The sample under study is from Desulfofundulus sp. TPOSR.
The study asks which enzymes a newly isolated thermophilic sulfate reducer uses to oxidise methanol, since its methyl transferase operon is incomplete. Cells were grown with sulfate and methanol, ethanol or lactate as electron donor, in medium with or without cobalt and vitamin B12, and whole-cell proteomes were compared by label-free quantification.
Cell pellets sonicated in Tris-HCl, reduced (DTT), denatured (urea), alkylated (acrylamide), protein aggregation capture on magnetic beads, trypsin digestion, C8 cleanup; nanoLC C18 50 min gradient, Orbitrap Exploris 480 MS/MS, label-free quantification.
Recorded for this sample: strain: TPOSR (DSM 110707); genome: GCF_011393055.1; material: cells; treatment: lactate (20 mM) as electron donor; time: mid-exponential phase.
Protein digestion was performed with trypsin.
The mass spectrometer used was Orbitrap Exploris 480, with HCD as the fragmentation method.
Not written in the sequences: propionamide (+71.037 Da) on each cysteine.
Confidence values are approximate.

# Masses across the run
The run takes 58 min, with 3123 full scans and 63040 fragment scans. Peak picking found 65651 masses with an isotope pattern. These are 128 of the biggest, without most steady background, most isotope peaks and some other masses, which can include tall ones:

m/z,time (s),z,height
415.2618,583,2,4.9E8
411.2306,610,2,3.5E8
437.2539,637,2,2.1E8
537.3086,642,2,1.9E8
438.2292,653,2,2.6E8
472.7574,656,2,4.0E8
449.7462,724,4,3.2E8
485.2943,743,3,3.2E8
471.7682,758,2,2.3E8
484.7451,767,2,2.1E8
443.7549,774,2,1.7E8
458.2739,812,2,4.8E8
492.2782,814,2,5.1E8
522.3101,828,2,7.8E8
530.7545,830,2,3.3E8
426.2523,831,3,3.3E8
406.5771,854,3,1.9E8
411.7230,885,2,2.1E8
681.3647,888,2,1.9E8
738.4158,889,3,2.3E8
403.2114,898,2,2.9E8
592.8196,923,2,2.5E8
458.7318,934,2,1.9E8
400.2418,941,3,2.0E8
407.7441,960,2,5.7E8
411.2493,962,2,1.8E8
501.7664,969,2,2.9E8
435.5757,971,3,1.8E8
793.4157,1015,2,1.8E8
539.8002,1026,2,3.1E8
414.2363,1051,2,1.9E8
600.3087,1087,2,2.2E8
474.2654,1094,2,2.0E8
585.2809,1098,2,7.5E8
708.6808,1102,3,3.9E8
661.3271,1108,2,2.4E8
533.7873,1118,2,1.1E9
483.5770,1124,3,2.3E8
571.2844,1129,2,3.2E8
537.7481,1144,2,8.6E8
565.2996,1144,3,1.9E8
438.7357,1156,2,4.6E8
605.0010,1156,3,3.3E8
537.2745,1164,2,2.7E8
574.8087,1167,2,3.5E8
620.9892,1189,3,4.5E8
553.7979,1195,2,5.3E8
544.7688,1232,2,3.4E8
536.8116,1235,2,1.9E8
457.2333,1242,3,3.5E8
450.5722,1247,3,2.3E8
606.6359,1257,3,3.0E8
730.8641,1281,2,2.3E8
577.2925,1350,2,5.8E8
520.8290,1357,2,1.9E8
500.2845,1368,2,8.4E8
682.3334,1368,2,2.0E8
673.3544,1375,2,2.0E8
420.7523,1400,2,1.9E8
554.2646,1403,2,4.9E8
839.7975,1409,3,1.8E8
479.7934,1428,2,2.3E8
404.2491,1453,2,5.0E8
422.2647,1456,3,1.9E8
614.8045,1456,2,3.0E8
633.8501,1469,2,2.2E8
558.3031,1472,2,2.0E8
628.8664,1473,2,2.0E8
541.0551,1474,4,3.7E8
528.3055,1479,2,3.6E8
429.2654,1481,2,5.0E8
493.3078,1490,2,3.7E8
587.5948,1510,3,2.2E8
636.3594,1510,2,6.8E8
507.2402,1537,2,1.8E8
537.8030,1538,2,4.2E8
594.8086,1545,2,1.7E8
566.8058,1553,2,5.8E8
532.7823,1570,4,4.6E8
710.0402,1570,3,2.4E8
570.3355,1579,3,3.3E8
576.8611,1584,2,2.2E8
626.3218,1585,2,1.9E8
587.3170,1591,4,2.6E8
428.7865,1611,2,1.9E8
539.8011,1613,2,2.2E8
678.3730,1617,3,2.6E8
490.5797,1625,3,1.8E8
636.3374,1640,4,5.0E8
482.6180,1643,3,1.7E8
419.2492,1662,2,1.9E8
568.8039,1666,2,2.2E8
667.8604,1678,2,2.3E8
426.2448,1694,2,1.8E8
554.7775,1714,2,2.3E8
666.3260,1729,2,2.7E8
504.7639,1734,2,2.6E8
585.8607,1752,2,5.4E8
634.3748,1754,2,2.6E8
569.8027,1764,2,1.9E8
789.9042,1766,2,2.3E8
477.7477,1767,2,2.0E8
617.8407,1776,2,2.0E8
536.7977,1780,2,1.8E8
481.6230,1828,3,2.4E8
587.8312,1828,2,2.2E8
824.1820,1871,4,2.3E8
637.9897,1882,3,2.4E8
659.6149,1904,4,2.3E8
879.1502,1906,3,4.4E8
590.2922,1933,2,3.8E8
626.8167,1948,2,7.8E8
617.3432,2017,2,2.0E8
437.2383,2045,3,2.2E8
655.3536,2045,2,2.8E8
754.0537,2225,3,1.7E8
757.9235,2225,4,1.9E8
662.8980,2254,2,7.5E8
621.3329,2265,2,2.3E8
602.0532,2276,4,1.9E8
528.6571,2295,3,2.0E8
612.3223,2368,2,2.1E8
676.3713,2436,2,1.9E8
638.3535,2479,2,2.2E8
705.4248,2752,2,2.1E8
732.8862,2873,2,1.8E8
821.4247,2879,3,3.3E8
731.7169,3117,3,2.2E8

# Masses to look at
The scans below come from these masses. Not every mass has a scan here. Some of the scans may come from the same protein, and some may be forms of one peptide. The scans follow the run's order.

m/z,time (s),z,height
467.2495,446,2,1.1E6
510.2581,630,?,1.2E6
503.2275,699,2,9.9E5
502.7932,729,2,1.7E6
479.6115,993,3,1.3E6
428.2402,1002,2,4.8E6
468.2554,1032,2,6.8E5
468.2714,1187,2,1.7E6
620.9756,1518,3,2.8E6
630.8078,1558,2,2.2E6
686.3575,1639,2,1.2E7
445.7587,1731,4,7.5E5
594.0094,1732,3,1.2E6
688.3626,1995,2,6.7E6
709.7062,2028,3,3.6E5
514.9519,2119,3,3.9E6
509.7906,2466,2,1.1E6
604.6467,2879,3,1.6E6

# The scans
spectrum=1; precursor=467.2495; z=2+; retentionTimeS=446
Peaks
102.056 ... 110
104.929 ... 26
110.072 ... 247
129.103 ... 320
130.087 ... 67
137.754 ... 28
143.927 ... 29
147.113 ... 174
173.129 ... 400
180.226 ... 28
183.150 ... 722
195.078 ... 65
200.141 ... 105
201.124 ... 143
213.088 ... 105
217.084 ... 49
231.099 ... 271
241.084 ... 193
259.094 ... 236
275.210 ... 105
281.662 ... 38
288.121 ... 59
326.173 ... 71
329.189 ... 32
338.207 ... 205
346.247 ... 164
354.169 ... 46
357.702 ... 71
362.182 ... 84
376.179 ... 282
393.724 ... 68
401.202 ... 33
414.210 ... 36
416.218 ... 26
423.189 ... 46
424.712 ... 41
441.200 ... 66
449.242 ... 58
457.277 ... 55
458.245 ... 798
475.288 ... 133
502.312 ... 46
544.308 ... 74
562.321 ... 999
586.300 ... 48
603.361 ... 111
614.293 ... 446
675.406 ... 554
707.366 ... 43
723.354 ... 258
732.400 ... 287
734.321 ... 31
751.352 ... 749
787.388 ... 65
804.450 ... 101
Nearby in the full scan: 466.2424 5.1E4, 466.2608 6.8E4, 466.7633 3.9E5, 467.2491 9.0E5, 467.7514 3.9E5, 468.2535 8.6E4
Assigned peaks: y1 147.113, y2 275.210, y3 346.247, y4 475.288, y5 562.321, y5 2+ 281.662, y6 675.406, y6 2+ 338.207, y7 804.450, b2 259.094, b7 787.388, y1-H2O 129.103, y1-NH3 130.087, y4-H2O 457.277, y5-H2O 544.308, y7-H2O 2+ 393.724, b2-H2O 241.084, b3-H2O 354.169, b4-H2O 441.200, a1 102.056, a2 231.099, precursor-H2O 2+ 458.245, IS-CO internal 173.129, AK internal 200.141, IS internal 201.124, SE internal 217.084, SEA internal 288.121, ISEA internal 401.202, SEAK internal 416.218
Best match: EEISEAKK
Chance of being right: 0.99

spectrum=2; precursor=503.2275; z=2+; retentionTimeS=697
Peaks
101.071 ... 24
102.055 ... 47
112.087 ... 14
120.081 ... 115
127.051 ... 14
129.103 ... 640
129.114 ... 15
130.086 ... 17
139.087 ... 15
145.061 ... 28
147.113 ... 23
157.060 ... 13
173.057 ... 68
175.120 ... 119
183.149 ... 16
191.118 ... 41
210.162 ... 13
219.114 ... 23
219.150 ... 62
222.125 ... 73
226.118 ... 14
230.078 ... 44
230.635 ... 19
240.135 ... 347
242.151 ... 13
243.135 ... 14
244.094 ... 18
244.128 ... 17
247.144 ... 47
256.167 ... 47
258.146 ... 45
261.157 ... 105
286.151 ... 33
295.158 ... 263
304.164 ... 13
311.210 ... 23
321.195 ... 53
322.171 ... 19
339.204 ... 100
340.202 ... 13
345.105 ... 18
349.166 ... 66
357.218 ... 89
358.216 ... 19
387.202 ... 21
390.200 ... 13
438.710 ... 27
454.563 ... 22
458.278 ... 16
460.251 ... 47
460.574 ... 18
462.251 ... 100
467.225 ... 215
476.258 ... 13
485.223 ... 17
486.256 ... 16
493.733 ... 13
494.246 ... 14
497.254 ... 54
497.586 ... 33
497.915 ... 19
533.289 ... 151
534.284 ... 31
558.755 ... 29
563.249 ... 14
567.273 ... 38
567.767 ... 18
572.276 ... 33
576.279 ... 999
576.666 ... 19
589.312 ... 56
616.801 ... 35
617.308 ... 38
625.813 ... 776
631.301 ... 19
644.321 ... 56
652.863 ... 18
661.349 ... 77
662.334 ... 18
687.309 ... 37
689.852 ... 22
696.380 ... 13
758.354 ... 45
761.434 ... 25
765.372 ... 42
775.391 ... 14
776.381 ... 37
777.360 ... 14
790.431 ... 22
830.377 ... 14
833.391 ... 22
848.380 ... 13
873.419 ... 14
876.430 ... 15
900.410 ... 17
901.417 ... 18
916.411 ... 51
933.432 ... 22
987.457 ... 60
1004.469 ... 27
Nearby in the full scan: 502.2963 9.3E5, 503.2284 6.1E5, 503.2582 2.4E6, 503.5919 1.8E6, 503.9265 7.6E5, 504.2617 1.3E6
Assigned peaks: y1 175.120, y2 349.166, y3 462.251, y4 533.289, y5 661.349, y6 776.381, y7 833.391, b2 173.057, b3 230.078, b4 345.105, y5-NH3 644.321, a2 145.061, imm. Q 101.071, imm. R-NH3 112.087, imm. R 129.114
Best match: DGGDQALCR
Chance of being right: 0.90

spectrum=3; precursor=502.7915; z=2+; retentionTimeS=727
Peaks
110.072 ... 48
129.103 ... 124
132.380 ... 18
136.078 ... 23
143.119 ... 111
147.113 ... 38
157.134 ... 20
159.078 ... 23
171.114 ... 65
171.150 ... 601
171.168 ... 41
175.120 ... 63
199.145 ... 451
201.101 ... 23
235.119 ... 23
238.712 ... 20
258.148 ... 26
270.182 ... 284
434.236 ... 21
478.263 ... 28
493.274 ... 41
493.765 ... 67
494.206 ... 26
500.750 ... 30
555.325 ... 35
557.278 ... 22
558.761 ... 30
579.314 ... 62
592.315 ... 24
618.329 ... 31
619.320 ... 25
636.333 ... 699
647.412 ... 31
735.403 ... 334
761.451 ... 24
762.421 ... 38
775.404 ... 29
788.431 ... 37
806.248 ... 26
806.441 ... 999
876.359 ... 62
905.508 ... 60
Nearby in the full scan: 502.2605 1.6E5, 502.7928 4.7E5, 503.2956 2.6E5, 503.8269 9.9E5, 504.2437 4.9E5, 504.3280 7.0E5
Assigned peaks: y1 175.120, y4 478.263, y5 579.314, y6 636.333, y7 735.403, y8 806.441, y9 905.508, b2 199.145, b3 270.182, y6-H2O 618.329, y8-H2O 788.431, a2 171.150, VA-CO internal 143.119, GT internal 159.078, VA internal 171.114, VGT internal 258.148
Best match: VVAVGTTTTR
Chance of being right: 0.99

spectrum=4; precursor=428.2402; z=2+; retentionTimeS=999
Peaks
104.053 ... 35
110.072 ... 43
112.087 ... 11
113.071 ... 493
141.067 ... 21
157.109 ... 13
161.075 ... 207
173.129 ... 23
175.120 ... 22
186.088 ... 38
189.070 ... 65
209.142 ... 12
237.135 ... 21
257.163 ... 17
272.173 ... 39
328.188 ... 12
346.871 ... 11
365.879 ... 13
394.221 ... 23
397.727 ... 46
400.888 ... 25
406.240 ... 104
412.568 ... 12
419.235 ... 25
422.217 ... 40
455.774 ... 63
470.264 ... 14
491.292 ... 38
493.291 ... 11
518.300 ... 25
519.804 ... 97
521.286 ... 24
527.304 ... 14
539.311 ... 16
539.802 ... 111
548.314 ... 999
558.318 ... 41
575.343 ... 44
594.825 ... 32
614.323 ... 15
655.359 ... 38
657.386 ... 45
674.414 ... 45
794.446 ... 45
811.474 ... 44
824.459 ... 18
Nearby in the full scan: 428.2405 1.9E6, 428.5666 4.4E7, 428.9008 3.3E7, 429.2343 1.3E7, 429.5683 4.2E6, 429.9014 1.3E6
Assigned peaks: y1 175.120, y2 272.173, y5 614.323, y1-H2O 157.109, precursor-H2O 2+ 419.235, imm. R-NH3 112.087
Best match: QLNDLPR
Chance of being right: 0.90

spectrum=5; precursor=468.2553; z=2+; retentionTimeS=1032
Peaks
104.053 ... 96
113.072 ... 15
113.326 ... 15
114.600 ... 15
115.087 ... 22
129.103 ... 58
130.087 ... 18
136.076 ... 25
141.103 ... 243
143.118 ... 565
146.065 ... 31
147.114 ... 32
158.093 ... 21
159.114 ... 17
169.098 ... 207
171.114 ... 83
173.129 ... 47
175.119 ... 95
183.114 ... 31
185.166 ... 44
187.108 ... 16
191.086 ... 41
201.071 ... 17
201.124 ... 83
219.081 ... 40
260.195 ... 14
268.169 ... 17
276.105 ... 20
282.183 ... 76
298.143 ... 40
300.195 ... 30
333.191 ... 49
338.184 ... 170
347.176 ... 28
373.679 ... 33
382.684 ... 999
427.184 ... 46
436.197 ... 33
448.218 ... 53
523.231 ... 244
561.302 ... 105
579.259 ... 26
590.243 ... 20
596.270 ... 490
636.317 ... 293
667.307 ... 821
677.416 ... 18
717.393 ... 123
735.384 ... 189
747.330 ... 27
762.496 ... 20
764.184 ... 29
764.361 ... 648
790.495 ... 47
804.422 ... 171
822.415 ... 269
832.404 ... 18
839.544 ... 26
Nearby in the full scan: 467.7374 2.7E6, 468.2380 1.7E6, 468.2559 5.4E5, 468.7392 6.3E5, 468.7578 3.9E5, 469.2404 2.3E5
Assigned peaks: y1 175.119, y3 436.197, y4 523.231, y5 636.317, y6 735.384, y7 822.415, b2 201.124, b3 300.195, y1-NH3 158.093, b2-H2O 183.114, b3-H2O 282.183, a2 173.129
Best match: ISVISCSR
Chance of being right: 0.95

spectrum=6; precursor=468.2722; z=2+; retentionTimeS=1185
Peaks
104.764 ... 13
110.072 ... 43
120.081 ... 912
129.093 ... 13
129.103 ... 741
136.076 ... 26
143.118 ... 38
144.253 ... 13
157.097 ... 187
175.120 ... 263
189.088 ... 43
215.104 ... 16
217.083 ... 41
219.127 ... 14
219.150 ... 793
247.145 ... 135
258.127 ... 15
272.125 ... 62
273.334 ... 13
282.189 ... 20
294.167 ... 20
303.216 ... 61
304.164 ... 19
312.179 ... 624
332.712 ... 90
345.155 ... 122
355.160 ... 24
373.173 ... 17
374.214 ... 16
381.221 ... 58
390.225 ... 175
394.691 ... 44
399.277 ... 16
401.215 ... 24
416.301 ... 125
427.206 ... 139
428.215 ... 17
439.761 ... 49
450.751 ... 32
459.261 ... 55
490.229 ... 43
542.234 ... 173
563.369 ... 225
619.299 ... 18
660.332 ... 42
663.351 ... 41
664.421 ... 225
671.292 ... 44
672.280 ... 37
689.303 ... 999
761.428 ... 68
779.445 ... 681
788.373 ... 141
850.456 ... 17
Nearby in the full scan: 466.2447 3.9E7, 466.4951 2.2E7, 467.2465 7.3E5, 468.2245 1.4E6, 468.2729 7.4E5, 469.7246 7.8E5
Assigned peaks: y1 175.120, y2 303.216, y3 416.301, y4 563.369, y4 2+ 282.189, y5 664.421, y5 2+ 332.712, y6 779.445, y6 2+ 390.225, y7 2+ 439.761, b2 157.097, b3 272.125, b4 373.173, b7 761.428, y3-NH3 399.277, y6-H2O 2+ 381.221, b4-H2O 355.160, a2 129.103, precursor-H2O 2+ 459.261, DT-CO internal 189.088, VD internal 215.104, DT internal 217.083, imm. F 120.081
Best match: GVDTFLKR
Chance of being right: 0.99

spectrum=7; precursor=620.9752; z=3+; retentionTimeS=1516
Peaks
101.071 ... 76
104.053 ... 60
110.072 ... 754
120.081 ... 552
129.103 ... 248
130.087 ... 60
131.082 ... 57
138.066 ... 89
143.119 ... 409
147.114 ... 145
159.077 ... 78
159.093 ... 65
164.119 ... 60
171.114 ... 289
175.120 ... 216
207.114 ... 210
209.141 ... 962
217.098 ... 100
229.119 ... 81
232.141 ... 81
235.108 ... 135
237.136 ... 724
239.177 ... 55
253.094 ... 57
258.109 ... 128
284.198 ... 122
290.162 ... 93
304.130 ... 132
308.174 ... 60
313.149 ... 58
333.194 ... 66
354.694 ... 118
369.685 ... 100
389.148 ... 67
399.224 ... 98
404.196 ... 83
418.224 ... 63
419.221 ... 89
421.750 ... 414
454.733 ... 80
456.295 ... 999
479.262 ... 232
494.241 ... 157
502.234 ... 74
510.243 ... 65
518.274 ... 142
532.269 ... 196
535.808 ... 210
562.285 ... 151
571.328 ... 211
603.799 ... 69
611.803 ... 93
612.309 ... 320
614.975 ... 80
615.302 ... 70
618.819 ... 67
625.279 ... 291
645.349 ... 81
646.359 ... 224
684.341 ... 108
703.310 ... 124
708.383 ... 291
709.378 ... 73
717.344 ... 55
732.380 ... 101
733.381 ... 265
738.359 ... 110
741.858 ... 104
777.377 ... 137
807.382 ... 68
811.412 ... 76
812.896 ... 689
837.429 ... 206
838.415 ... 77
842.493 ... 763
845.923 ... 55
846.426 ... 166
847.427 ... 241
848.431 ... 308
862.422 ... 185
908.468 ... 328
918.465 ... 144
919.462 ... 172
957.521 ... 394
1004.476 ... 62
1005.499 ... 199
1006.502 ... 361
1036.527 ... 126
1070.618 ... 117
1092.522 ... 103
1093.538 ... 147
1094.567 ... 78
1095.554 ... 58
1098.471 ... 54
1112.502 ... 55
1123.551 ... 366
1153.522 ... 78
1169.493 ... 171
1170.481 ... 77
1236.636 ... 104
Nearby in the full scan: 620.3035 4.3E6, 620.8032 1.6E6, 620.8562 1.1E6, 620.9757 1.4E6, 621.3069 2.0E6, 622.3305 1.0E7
Assigned peaks: y1 175.120, y4 456.295, y5 571.328, y6 708.383, y6 2+ 354.694, y7 837.429, y7 2+ 419.221, y8 908.468, y8 2+ 454.733, y9 1036.527, y10 1123.551, y10 2+ 562.285, y11 1236.636, y11 2+ 618.819, y12 2+ 684.341, y13 2+ 741.858, y14 2+ 777.377, y15 2+ 812.896, y16 2+ 862.422, b2 237.136, b3 308.174, b5 494.241, b6 625.279, b7 738.359, b7 2+ 369.685, b11 1153.522, b13 2+ 703.310, y9-NH3 2+ 510.243, b3-H2O 290.162, b6-H2O 2+ 304.130, b8-H2O 807.382, b8-H2O 2+ 404.196, a2 209.141, precursor-H2O 3+ 614.975, precursor-NH3 3+ 615.302, VA-CO internal 143.119, VA internal 171.114, HD internal 253.094, AAD internal 258.109, AADM internal 389.148, imm. Q 101.071, imm. M 104.053, imm. H 110.072
Best match: HVAADMLSQAEHDPLAR
Chance of being right: 0.99

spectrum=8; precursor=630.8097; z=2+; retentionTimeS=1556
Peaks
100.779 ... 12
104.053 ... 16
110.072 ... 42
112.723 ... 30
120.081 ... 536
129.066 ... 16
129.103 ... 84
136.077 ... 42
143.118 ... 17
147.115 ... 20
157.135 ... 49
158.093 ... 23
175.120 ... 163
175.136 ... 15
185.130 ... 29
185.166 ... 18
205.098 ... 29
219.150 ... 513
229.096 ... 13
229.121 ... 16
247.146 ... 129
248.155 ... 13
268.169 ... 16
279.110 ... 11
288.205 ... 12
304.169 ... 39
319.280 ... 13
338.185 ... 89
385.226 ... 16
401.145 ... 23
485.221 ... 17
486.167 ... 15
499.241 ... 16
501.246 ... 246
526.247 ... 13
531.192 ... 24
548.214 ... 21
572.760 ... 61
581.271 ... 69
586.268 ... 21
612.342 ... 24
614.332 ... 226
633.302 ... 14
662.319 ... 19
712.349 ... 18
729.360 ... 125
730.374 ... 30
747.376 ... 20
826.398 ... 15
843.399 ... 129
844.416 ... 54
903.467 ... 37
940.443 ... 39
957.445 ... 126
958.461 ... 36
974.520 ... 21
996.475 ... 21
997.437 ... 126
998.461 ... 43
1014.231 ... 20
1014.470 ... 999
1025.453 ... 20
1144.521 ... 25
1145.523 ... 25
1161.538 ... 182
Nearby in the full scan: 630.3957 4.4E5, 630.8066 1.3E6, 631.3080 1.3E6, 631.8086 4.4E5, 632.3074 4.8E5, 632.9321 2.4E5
Assigned peaks: y1 175.120, y2 338.185, y3 501.246, y4 614.332, y5 729.360, y6 843.399, y7 957.445, y8 1014.470, y9 1161.538, y9 2+ 581.271, b2 247.146, b3 304.169, y1-NH3 158.093, y8-NH3 997.437, y9-NH3 1144.521, y9-NH3 2+ 572.760, a2 219.150, FG internal 205.098, NN internal 229.096, DI internal 229.121, GNND internal 401.145, imm. F 120.081, imm. Y 136.077, y9-NH3 13C 1145.523
Best match: VFGNNDIYYR
Chance of being right: 0.99

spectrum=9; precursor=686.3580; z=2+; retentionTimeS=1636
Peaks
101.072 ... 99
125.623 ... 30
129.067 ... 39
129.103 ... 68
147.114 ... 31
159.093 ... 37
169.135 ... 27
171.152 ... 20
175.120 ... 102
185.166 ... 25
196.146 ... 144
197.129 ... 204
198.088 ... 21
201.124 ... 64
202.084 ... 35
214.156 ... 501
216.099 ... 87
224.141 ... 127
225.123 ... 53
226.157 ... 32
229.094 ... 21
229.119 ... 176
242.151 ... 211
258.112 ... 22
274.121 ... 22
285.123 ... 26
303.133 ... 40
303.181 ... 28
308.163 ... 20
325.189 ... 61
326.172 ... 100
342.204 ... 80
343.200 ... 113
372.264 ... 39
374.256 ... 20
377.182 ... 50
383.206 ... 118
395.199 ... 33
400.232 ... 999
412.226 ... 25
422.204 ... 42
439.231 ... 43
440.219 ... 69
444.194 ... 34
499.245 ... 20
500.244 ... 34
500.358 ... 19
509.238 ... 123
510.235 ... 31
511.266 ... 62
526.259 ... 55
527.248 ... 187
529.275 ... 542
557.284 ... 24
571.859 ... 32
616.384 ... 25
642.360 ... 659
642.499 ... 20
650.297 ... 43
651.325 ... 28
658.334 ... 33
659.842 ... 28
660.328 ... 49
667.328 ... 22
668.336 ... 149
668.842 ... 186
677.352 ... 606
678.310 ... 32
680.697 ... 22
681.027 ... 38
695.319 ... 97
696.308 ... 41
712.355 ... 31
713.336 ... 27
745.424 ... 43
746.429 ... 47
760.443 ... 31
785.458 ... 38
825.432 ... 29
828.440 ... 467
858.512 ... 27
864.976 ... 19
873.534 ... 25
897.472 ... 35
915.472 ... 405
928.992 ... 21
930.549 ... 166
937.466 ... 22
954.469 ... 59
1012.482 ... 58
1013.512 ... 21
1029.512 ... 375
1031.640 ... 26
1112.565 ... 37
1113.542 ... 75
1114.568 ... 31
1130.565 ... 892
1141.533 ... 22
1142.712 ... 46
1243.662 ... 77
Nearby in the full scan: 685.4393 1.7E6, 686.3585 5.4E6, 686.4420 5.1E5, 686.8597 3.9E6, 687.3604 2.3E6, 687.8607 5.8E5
Assigned peaks: y1 175.120, y3 303.181, y4 400.232, y5 529.275, y6 642.360, y7 828.440, y8 915.472, y9 1029.512, y10 1130.565, b2 242.151, b3 343.200, y4-NH3 383.206, y5-H2O 511.266, y9-NH3 1012.482, y10-NH3 1113.542, b2-H2O 224.141, b2-NH3 225.123, b3-H2O 325.189, b3-NH3 326.172, b4-H2O 439.231, b4-NH3 440.219, b5-H2O 526.259, b5-NH3 527.248, b7-H2O 825.432, b8-H2O 954.469, a1 101.072, a2 214.156, precursor-H2O 2+ 677.352, GA internal 129.067, TN-H2O internal 198.088, NS internal 202.084, TN internal 216.099, SW internal 274.121, TNS-H2O internal 285.123, TNS internal 303.133, imm. W 159.093
Best match: QLTNSWIEPGAR
Chance of being right: 0.99

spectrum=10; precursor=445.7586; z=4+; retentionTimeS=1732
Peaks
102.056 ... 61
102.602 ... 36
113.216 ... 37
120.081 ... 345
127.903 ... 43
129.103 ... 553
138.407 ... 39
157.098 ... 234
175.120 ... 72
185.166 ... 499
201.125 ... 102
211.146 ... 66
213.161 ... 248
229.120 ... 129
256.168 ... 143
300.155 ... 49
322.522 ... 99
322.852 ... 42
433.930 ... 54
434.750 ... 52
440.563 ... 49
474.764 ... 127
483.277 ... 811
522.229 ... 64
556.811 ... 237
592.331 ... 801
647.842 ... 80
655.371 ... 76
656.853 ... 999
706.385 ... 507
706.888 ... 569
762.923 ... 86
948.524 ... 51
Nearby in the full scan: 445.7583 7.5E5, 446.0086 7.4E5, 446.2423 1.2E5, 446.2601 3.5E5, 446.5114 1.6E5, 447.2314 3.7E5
Assigned peaks: y1 175.120, y5 655.371, y7 2+ 434.750, y8 2+ 483.277, y8 3+ 322.522, y9 2+ 556.811, y10 2+ 592.331, y11 2+ 656.853, y12 2+ 706.385, y13 2+ 762.923, b2 157.098, b3 256.168, y8-NH3 948.524, y8-NH3 2+ 474.764, y11-H2O 2+ 647.842, a2 129.103, VL-CO internal 185.166, VE-CO internal 201.125, VL internal 213.161, VE internal 229.120, VEA internal 300.155, imm. E 102.056, imm. F 120.081, y12 2+ 13C 706.888
Best match: GVVLVEAFPGRPVHFR
Chance of being right: 0.99

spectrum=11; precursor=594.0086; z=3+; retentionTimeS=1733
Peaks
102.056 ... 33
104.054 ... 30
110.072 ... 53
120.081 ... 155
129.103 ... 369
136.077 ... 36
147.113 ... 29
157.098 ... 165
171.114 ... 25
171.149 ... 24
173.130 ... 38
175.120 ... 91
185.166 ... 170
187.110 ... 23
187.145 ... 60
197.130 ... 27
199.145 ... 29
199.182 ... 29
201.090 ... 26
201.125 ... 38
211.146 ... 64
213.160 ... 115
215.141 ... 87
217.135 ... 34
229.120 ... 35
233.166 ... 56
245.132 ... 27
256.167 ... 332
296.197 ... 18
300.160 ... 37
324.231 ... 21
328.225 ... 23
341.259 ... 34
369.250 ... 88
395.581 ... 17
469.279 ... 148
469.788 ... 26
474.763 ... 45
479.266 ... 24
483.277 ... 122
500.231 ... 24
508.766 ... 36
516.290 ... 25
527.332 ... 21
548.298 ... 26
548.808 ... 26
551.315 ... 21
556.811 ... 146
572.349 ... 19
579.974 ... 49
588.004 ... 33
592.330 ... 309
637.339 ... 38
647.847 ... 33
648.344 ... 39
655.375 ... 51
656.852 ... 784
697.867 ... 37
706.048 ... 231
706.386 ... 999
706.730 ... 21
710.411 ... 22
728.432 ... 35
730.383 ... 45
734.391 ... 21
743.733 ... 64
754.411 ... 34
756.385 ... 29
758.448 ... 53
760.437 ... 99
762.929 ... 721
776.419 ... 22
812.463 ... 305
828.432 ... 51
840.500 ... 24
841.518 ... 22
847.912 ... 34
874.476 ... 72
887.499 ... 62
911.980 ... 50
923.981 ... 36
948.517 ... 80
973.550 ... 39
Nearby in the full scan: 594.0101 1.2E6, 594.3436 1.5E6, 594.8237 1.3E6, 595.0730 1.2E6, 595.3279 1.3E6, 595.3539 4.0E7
The same neutral mass as scan 10, at another charge and at about the same time. The peaks in common include that scan's y1, y5, y8 2+, y9 2+, y10 2+, y11 2+, y12 2+ and y13 2+.
Assigned peaks: y1 175.120, y5 655.375, y8 2+ 483.277, y9 2+ 556.811, y10 2+ 592.330, y11 2+ 656.852, y12 2+ 706.386, y13 2+ 762.929, y14 2+ 812.463, b2 157.098, b3 256.167, b4 369.250, y8-NH3 948.517, y8-NH3 2+ 474.763, y9-NH3 2+ 548.298, y11-H2O 2+ 647.847, y11-NH3 2+ 648.344, y12-NH3 2+ 697.867, y13-NH3 2+ 754.411, a2 129.103, a4 341.259, precursor-H2O 3+ 588.004, VV-CO internal 171.149, VL-CO internal 185.166, PV internal 197.130, VV internal 199.145, EA internal 201.090, VE-CO internal 201.125, VL internal 213.160, VE internal 229.120, imm. E 102.056, imm. H 110.072, imm. F 120.081
Best match: GVVLVEAFPGRPVHFR
Chance of being right: 0.99

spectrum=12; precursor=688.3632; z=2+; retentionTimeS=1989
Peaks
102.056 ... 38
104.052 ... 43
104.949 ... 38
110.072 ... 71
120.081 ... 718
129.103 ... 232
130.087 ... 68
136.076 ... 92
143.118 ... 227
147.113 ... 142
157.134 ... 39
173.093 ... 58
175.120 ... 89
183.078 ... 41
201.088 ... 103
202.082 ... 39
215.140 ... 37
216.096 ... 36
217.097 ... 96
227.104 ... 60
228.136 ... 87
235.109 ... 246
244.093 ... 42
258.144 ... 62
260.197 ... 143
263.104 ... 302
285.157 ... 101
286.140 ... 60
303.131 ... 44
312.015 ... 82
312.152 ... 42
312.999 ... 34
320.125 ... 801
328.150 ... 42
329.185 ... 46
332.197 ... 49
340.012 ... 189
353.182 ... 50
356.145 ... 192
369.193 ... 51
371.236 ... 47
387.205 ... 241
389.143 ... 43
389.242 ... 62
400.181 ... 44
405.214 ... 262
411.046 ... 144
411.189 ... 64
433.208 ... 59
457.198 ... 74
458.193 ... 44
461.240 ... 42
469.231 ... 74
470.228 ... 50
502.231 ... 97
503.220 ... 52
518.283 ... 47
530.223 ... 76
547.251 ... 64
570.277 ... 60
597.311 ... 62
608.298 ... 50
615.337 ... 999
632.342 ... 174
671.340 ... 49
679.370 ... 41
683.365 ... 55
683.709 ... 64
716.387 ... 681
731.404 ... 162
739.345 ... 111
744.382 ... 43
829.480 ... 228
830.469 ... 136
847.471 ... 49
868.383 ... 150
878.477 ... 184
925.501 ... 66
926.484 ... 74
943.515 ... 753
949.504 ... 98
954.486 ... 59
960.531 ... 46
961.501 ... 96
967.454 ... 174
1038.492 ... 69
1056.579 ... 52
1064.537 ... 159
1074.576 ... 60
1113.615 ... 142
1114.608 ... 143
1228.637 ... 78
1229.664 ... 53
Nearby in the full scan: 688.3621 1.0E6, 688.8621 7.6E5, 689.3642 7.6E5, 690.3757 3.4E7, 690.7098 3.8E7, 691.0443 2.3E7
Assigned peaks: y1 147.113, y2 260.197, y3 389.242, y4 518.283, y5 615.337, y6 716.387, y7 829.480, y8 943.515, y9 1056.579, y10 1113.615, y11 1228.637, b2 263.104, b3 320.125, b4 433.208, b5 547.251, y1-H2O 129.103, y1-NH3 130.087, y3-H2O 371.236, y8-H2O 925.501, y8-NH3 926.484, b5-NH3 530.223, a2 235.109, a4 405.214, LT internal 215.140, PE internal 227.104, IN internal 228.136, GIN internal 285.157, DGI internal 286.140, TPE internal 328.150, NLT internal 329.185, PEE internal 356.145, DGIN internal 400.181, PEEL internal 469.231, imm. E 102.056, imm. F 120.081
Best match: FDGINLTPEELK
Chance of being right: 0.99
Probable second peptide in the scan: EALDAFVEVTQR (2+), giving y1 175.120, b2 201.088, y5 632.342, y6 731.404, y7 878.477, y9 1064.537

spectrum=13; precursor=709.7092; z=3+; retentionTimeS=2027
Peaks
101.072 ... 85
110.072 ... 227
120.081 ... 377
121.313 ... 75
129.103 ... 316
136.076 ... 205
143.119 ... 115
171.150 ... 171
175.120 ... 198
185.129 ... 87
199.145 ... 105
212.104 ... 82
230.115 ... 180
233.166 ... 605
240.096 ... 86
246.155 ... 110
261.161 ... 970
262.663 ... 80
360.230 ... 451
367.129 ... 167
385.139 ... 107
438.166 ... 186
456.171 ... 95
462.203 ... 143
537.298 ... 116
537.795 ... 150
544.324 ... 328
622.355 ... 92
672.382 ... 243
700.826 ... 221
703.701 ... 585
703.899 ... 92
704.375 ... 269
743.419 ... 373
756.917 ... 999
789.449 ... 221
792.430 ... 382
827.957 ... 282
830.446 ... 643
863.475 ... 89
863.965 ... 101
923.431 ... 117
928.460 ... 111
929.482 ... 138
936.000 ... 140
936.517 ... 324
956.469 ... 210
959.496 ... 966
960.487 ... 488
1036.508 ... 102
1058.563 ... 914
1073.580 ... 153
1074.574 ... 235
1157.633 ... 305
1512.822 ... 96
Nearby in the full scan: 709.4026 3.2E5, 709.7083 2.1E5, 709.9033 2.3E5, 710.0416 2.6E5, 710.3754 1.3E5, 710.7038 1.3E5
Assigned peaks: y1 175.120, y7 789.449, y8 936.517, y9 1073.580, y9 2+ 537.298, y11 2+ 622.355, y14 1512.822, y14 2+ 756.917, y15 2+ 792.430, y16 2+ 827.957, y17 2+ 863.475, b2-H2O 240.096, b4-NH3 385.139, b5-NH3 456.171, b11-H2O 923.431, b12-H2O 1036.508, a1 101.072, a2 230.115, precursor-H2O 3+ 703.701, imm. H 110.072, imm. F 120.081, y9 2+ 13C 537.795
Best match: QEGSAAAPTAGLHFTTELLGR
Chance of being right: 0.90

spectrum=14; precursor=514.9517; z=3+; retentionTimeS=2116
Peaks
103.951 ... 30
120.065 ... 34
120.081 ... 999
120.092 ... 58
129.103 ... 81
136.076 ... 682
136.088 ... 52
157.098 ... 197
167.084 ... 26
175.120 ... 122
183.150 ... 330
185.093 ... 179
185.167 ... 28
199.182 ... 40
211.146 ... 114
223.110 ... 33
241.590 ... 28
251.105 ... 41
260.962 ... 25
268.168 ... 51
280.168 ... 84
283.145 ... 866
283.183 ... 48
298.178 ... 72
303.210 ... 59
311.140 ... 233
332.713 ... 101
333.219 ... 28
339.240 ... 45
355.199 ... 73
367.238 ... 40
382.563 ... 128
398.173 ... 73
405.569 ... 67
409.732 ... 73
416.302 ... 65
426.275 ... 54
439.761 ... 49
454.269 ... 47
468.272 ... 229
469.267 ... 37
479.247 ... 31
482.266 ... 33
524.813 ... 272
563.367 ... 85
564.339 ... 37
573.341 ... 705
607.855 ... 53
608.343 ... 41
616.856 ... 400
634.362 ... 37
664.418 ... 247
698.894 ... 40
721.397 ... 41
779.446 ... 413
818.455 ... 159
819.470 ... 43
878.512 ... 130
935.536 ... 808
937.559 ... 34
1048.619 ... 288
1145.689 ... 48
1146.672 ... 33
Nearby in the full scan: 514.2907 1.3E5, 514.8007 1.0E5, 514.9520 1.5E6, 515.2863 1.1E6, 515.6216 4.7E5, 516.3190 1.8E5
Relative to scan 6, this peptide measures about 607.30 Da heavier. The peaks in common include that scan's y1, y3, y4, y5, y5 2+, y6 and y7 2+.
Assigned peaks: y1 175.120, y3 416.302, y4 563.367, y5 664.418, y5 2+ 332.713, y6 779.446, y7 878.512, y7 2+ 439.761, y8 935.536, y8 2+ 468.272, y9 1048.619, y9 2+ 524.813, y10 2+ 573.341, y10 3+ 382.563, y11 2+ 616.856, b2 311.140, b3 398.173, y10-H2O 2+ 564.339, y11-H2O 2+ 607.855, y11-NH3 2+ 608.343, a2 283.145, GV-CO internal 129.103, GV internal 157.098, SP-H2O internal 167.084, PL-CO internal 183.150, SP internal 185.093, PL internal 211.146, YS-CO internal 223.110, YS internal 251.105, PLG internal 268.168, SPL-H2O internal 280.168, SPL internal 298.178, SPLG internal 355.199, PLGV internal 367.238, PLGVD internal 482.266, imm. F 120.081, imm. Y 136.076
Best match: FYSPLGVDTFLKR
Chance of being right: 0.99

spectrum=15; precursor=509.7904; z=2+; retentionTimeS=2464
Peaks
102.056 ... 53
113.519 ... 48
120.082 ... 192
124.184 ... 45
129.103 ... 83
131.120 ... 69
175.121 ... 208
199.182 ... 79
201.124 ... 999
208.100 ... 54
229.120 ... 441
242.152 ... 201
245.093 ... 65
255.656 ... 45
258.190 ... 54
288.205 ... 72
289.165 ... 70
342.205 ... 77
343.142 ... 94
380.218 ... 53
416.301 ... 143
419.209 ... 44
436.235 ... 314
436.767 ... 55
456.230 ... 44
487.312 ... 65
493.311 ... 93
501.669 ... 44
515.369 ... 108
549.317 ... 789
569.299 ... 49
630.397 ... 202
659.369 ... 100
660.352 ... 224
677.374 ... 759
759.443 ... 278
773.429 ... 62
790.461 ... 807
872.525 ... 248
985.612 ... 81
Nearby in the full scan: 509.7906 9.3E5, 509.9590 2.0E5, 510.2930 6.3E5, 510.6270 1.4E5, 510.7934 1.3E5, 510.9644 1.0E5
Assigned peaks: y1 175.121, y2 289.165, y3 436.235, y4 549.317, y5 677.374, y6 790.461, b2 229.120, b3 342.205, y3-NH3 419.209, y5-NH3 660.352, y6-NH3 773.429, a2 201.124, LQ internal 242.152, imm. F 120.082
Best match: DILQLFNR
Chance of being right: 0.99

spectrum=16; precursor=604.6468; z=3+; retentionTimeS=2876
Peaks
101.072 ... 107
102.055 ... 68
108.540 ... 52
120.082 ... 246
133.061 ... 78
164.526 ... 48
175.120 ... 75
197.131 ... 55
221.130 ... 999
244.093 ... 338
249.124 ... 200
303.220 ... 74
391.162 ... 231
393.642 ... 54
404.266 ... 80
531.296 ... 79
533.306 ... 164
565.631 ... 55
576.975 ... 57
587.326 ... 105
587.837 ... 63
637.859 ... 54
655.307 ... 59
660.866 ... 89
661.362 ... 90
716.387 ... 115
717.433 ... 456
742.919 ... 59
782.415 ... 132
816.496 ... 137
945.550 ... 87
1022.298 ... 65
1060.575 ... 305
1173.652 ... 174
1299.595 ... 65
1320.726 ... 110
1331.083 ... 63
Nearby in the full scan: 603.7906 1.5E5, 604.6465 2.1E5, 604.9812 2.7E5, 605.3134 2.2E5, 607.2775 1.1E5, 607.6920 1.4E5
Assigned peaks: y1 175.120, y2 303.220, y3 404.266, y4 533.306, y6 717.433, y7 816.496, y8 945.550, y9 1060.575, y10 1173.652, y10 2+ 587.326, y11 1320.726, y11 2+ 660.866, y13 2+ 782.415, b2 249.124, y12-NH3 2+ 716.387, a2 221.130, DQ internal 244.093, FDQ internal 391.162, imm. Q 101.072, imm. E 102.055, imm. F 120.082, y11 2+ 13C 661.362
Best match: TFDQFIDEVLAETKR
Chance of being right: 0.99

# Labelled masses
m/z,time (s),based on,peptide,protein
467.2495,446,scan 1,EEISEAKK,hisD
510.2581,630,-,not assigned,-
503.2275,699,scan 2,DGGDQALCR,hisD
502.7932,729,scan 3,VVAVGTTTTR,queA
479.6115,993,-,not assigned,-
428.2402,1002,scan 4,QLNDLPR,hisD
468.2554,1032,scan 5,ISVISCSR,hisD
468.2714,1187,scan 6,GVDTFLKR,hisD
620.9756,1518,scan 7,HVAADMLSQAEHDPLAR,hisD
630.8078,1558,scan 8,VFGNNDIYYR,Uncharacterized protein (A0A1M6B2R5)
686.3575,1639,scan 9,QLTNSWIEPGAR,hisD
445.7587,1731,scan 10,GVVLVEAFPGRPVHFR,sbcD
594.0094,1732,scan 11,GVVLVEAFPGRPVHFR,sbcD
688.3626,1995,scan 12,FDGINLTPEELK,hisD
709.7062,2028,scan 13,QEGSAAAPTAGLHFTTELLGR,queA
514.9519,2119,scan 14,FYSPLGVDTFLKR,hisD
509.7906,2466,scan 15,DILQLFNR,Uncharacterized protein (A0A1M6B2R5)
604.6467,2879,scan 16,TFDQFIDEVLAETKR,Uncharacterized protein (A0A1M6B2R5)

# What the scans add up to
- Scans 1, 2, 4, 5, 6, 7, 9, 12 and 14: 9 peptides of Histidinol dehydrogenase (hisD, A0A1M6IUS5, Desulfofundulus thermosubterraneus). These scans cover residues 39-47, 52-63, 67-74, 98-109, 248-264, 285-291 and 375-395 of its 435 residues.
- Scans 3 and 13: 2 peptides of S-adenosylmethionine:tRNA ribosyltransferase-isomerase (queA, A0A1M6H7H7, Desulfofundulus thermosubterraneus). These scans cover residues 178-198 and 256-265 of its 348 residues.
- Scans 8, 15 and 16: 3 peptides of Uncharacterized protein (SAMN02745219_00279, A0A1M6B2R5, Desulfofundulus thermosubterraneus). These scans cover residues 5-12, 69-83 and 112-121 of its 223 residues.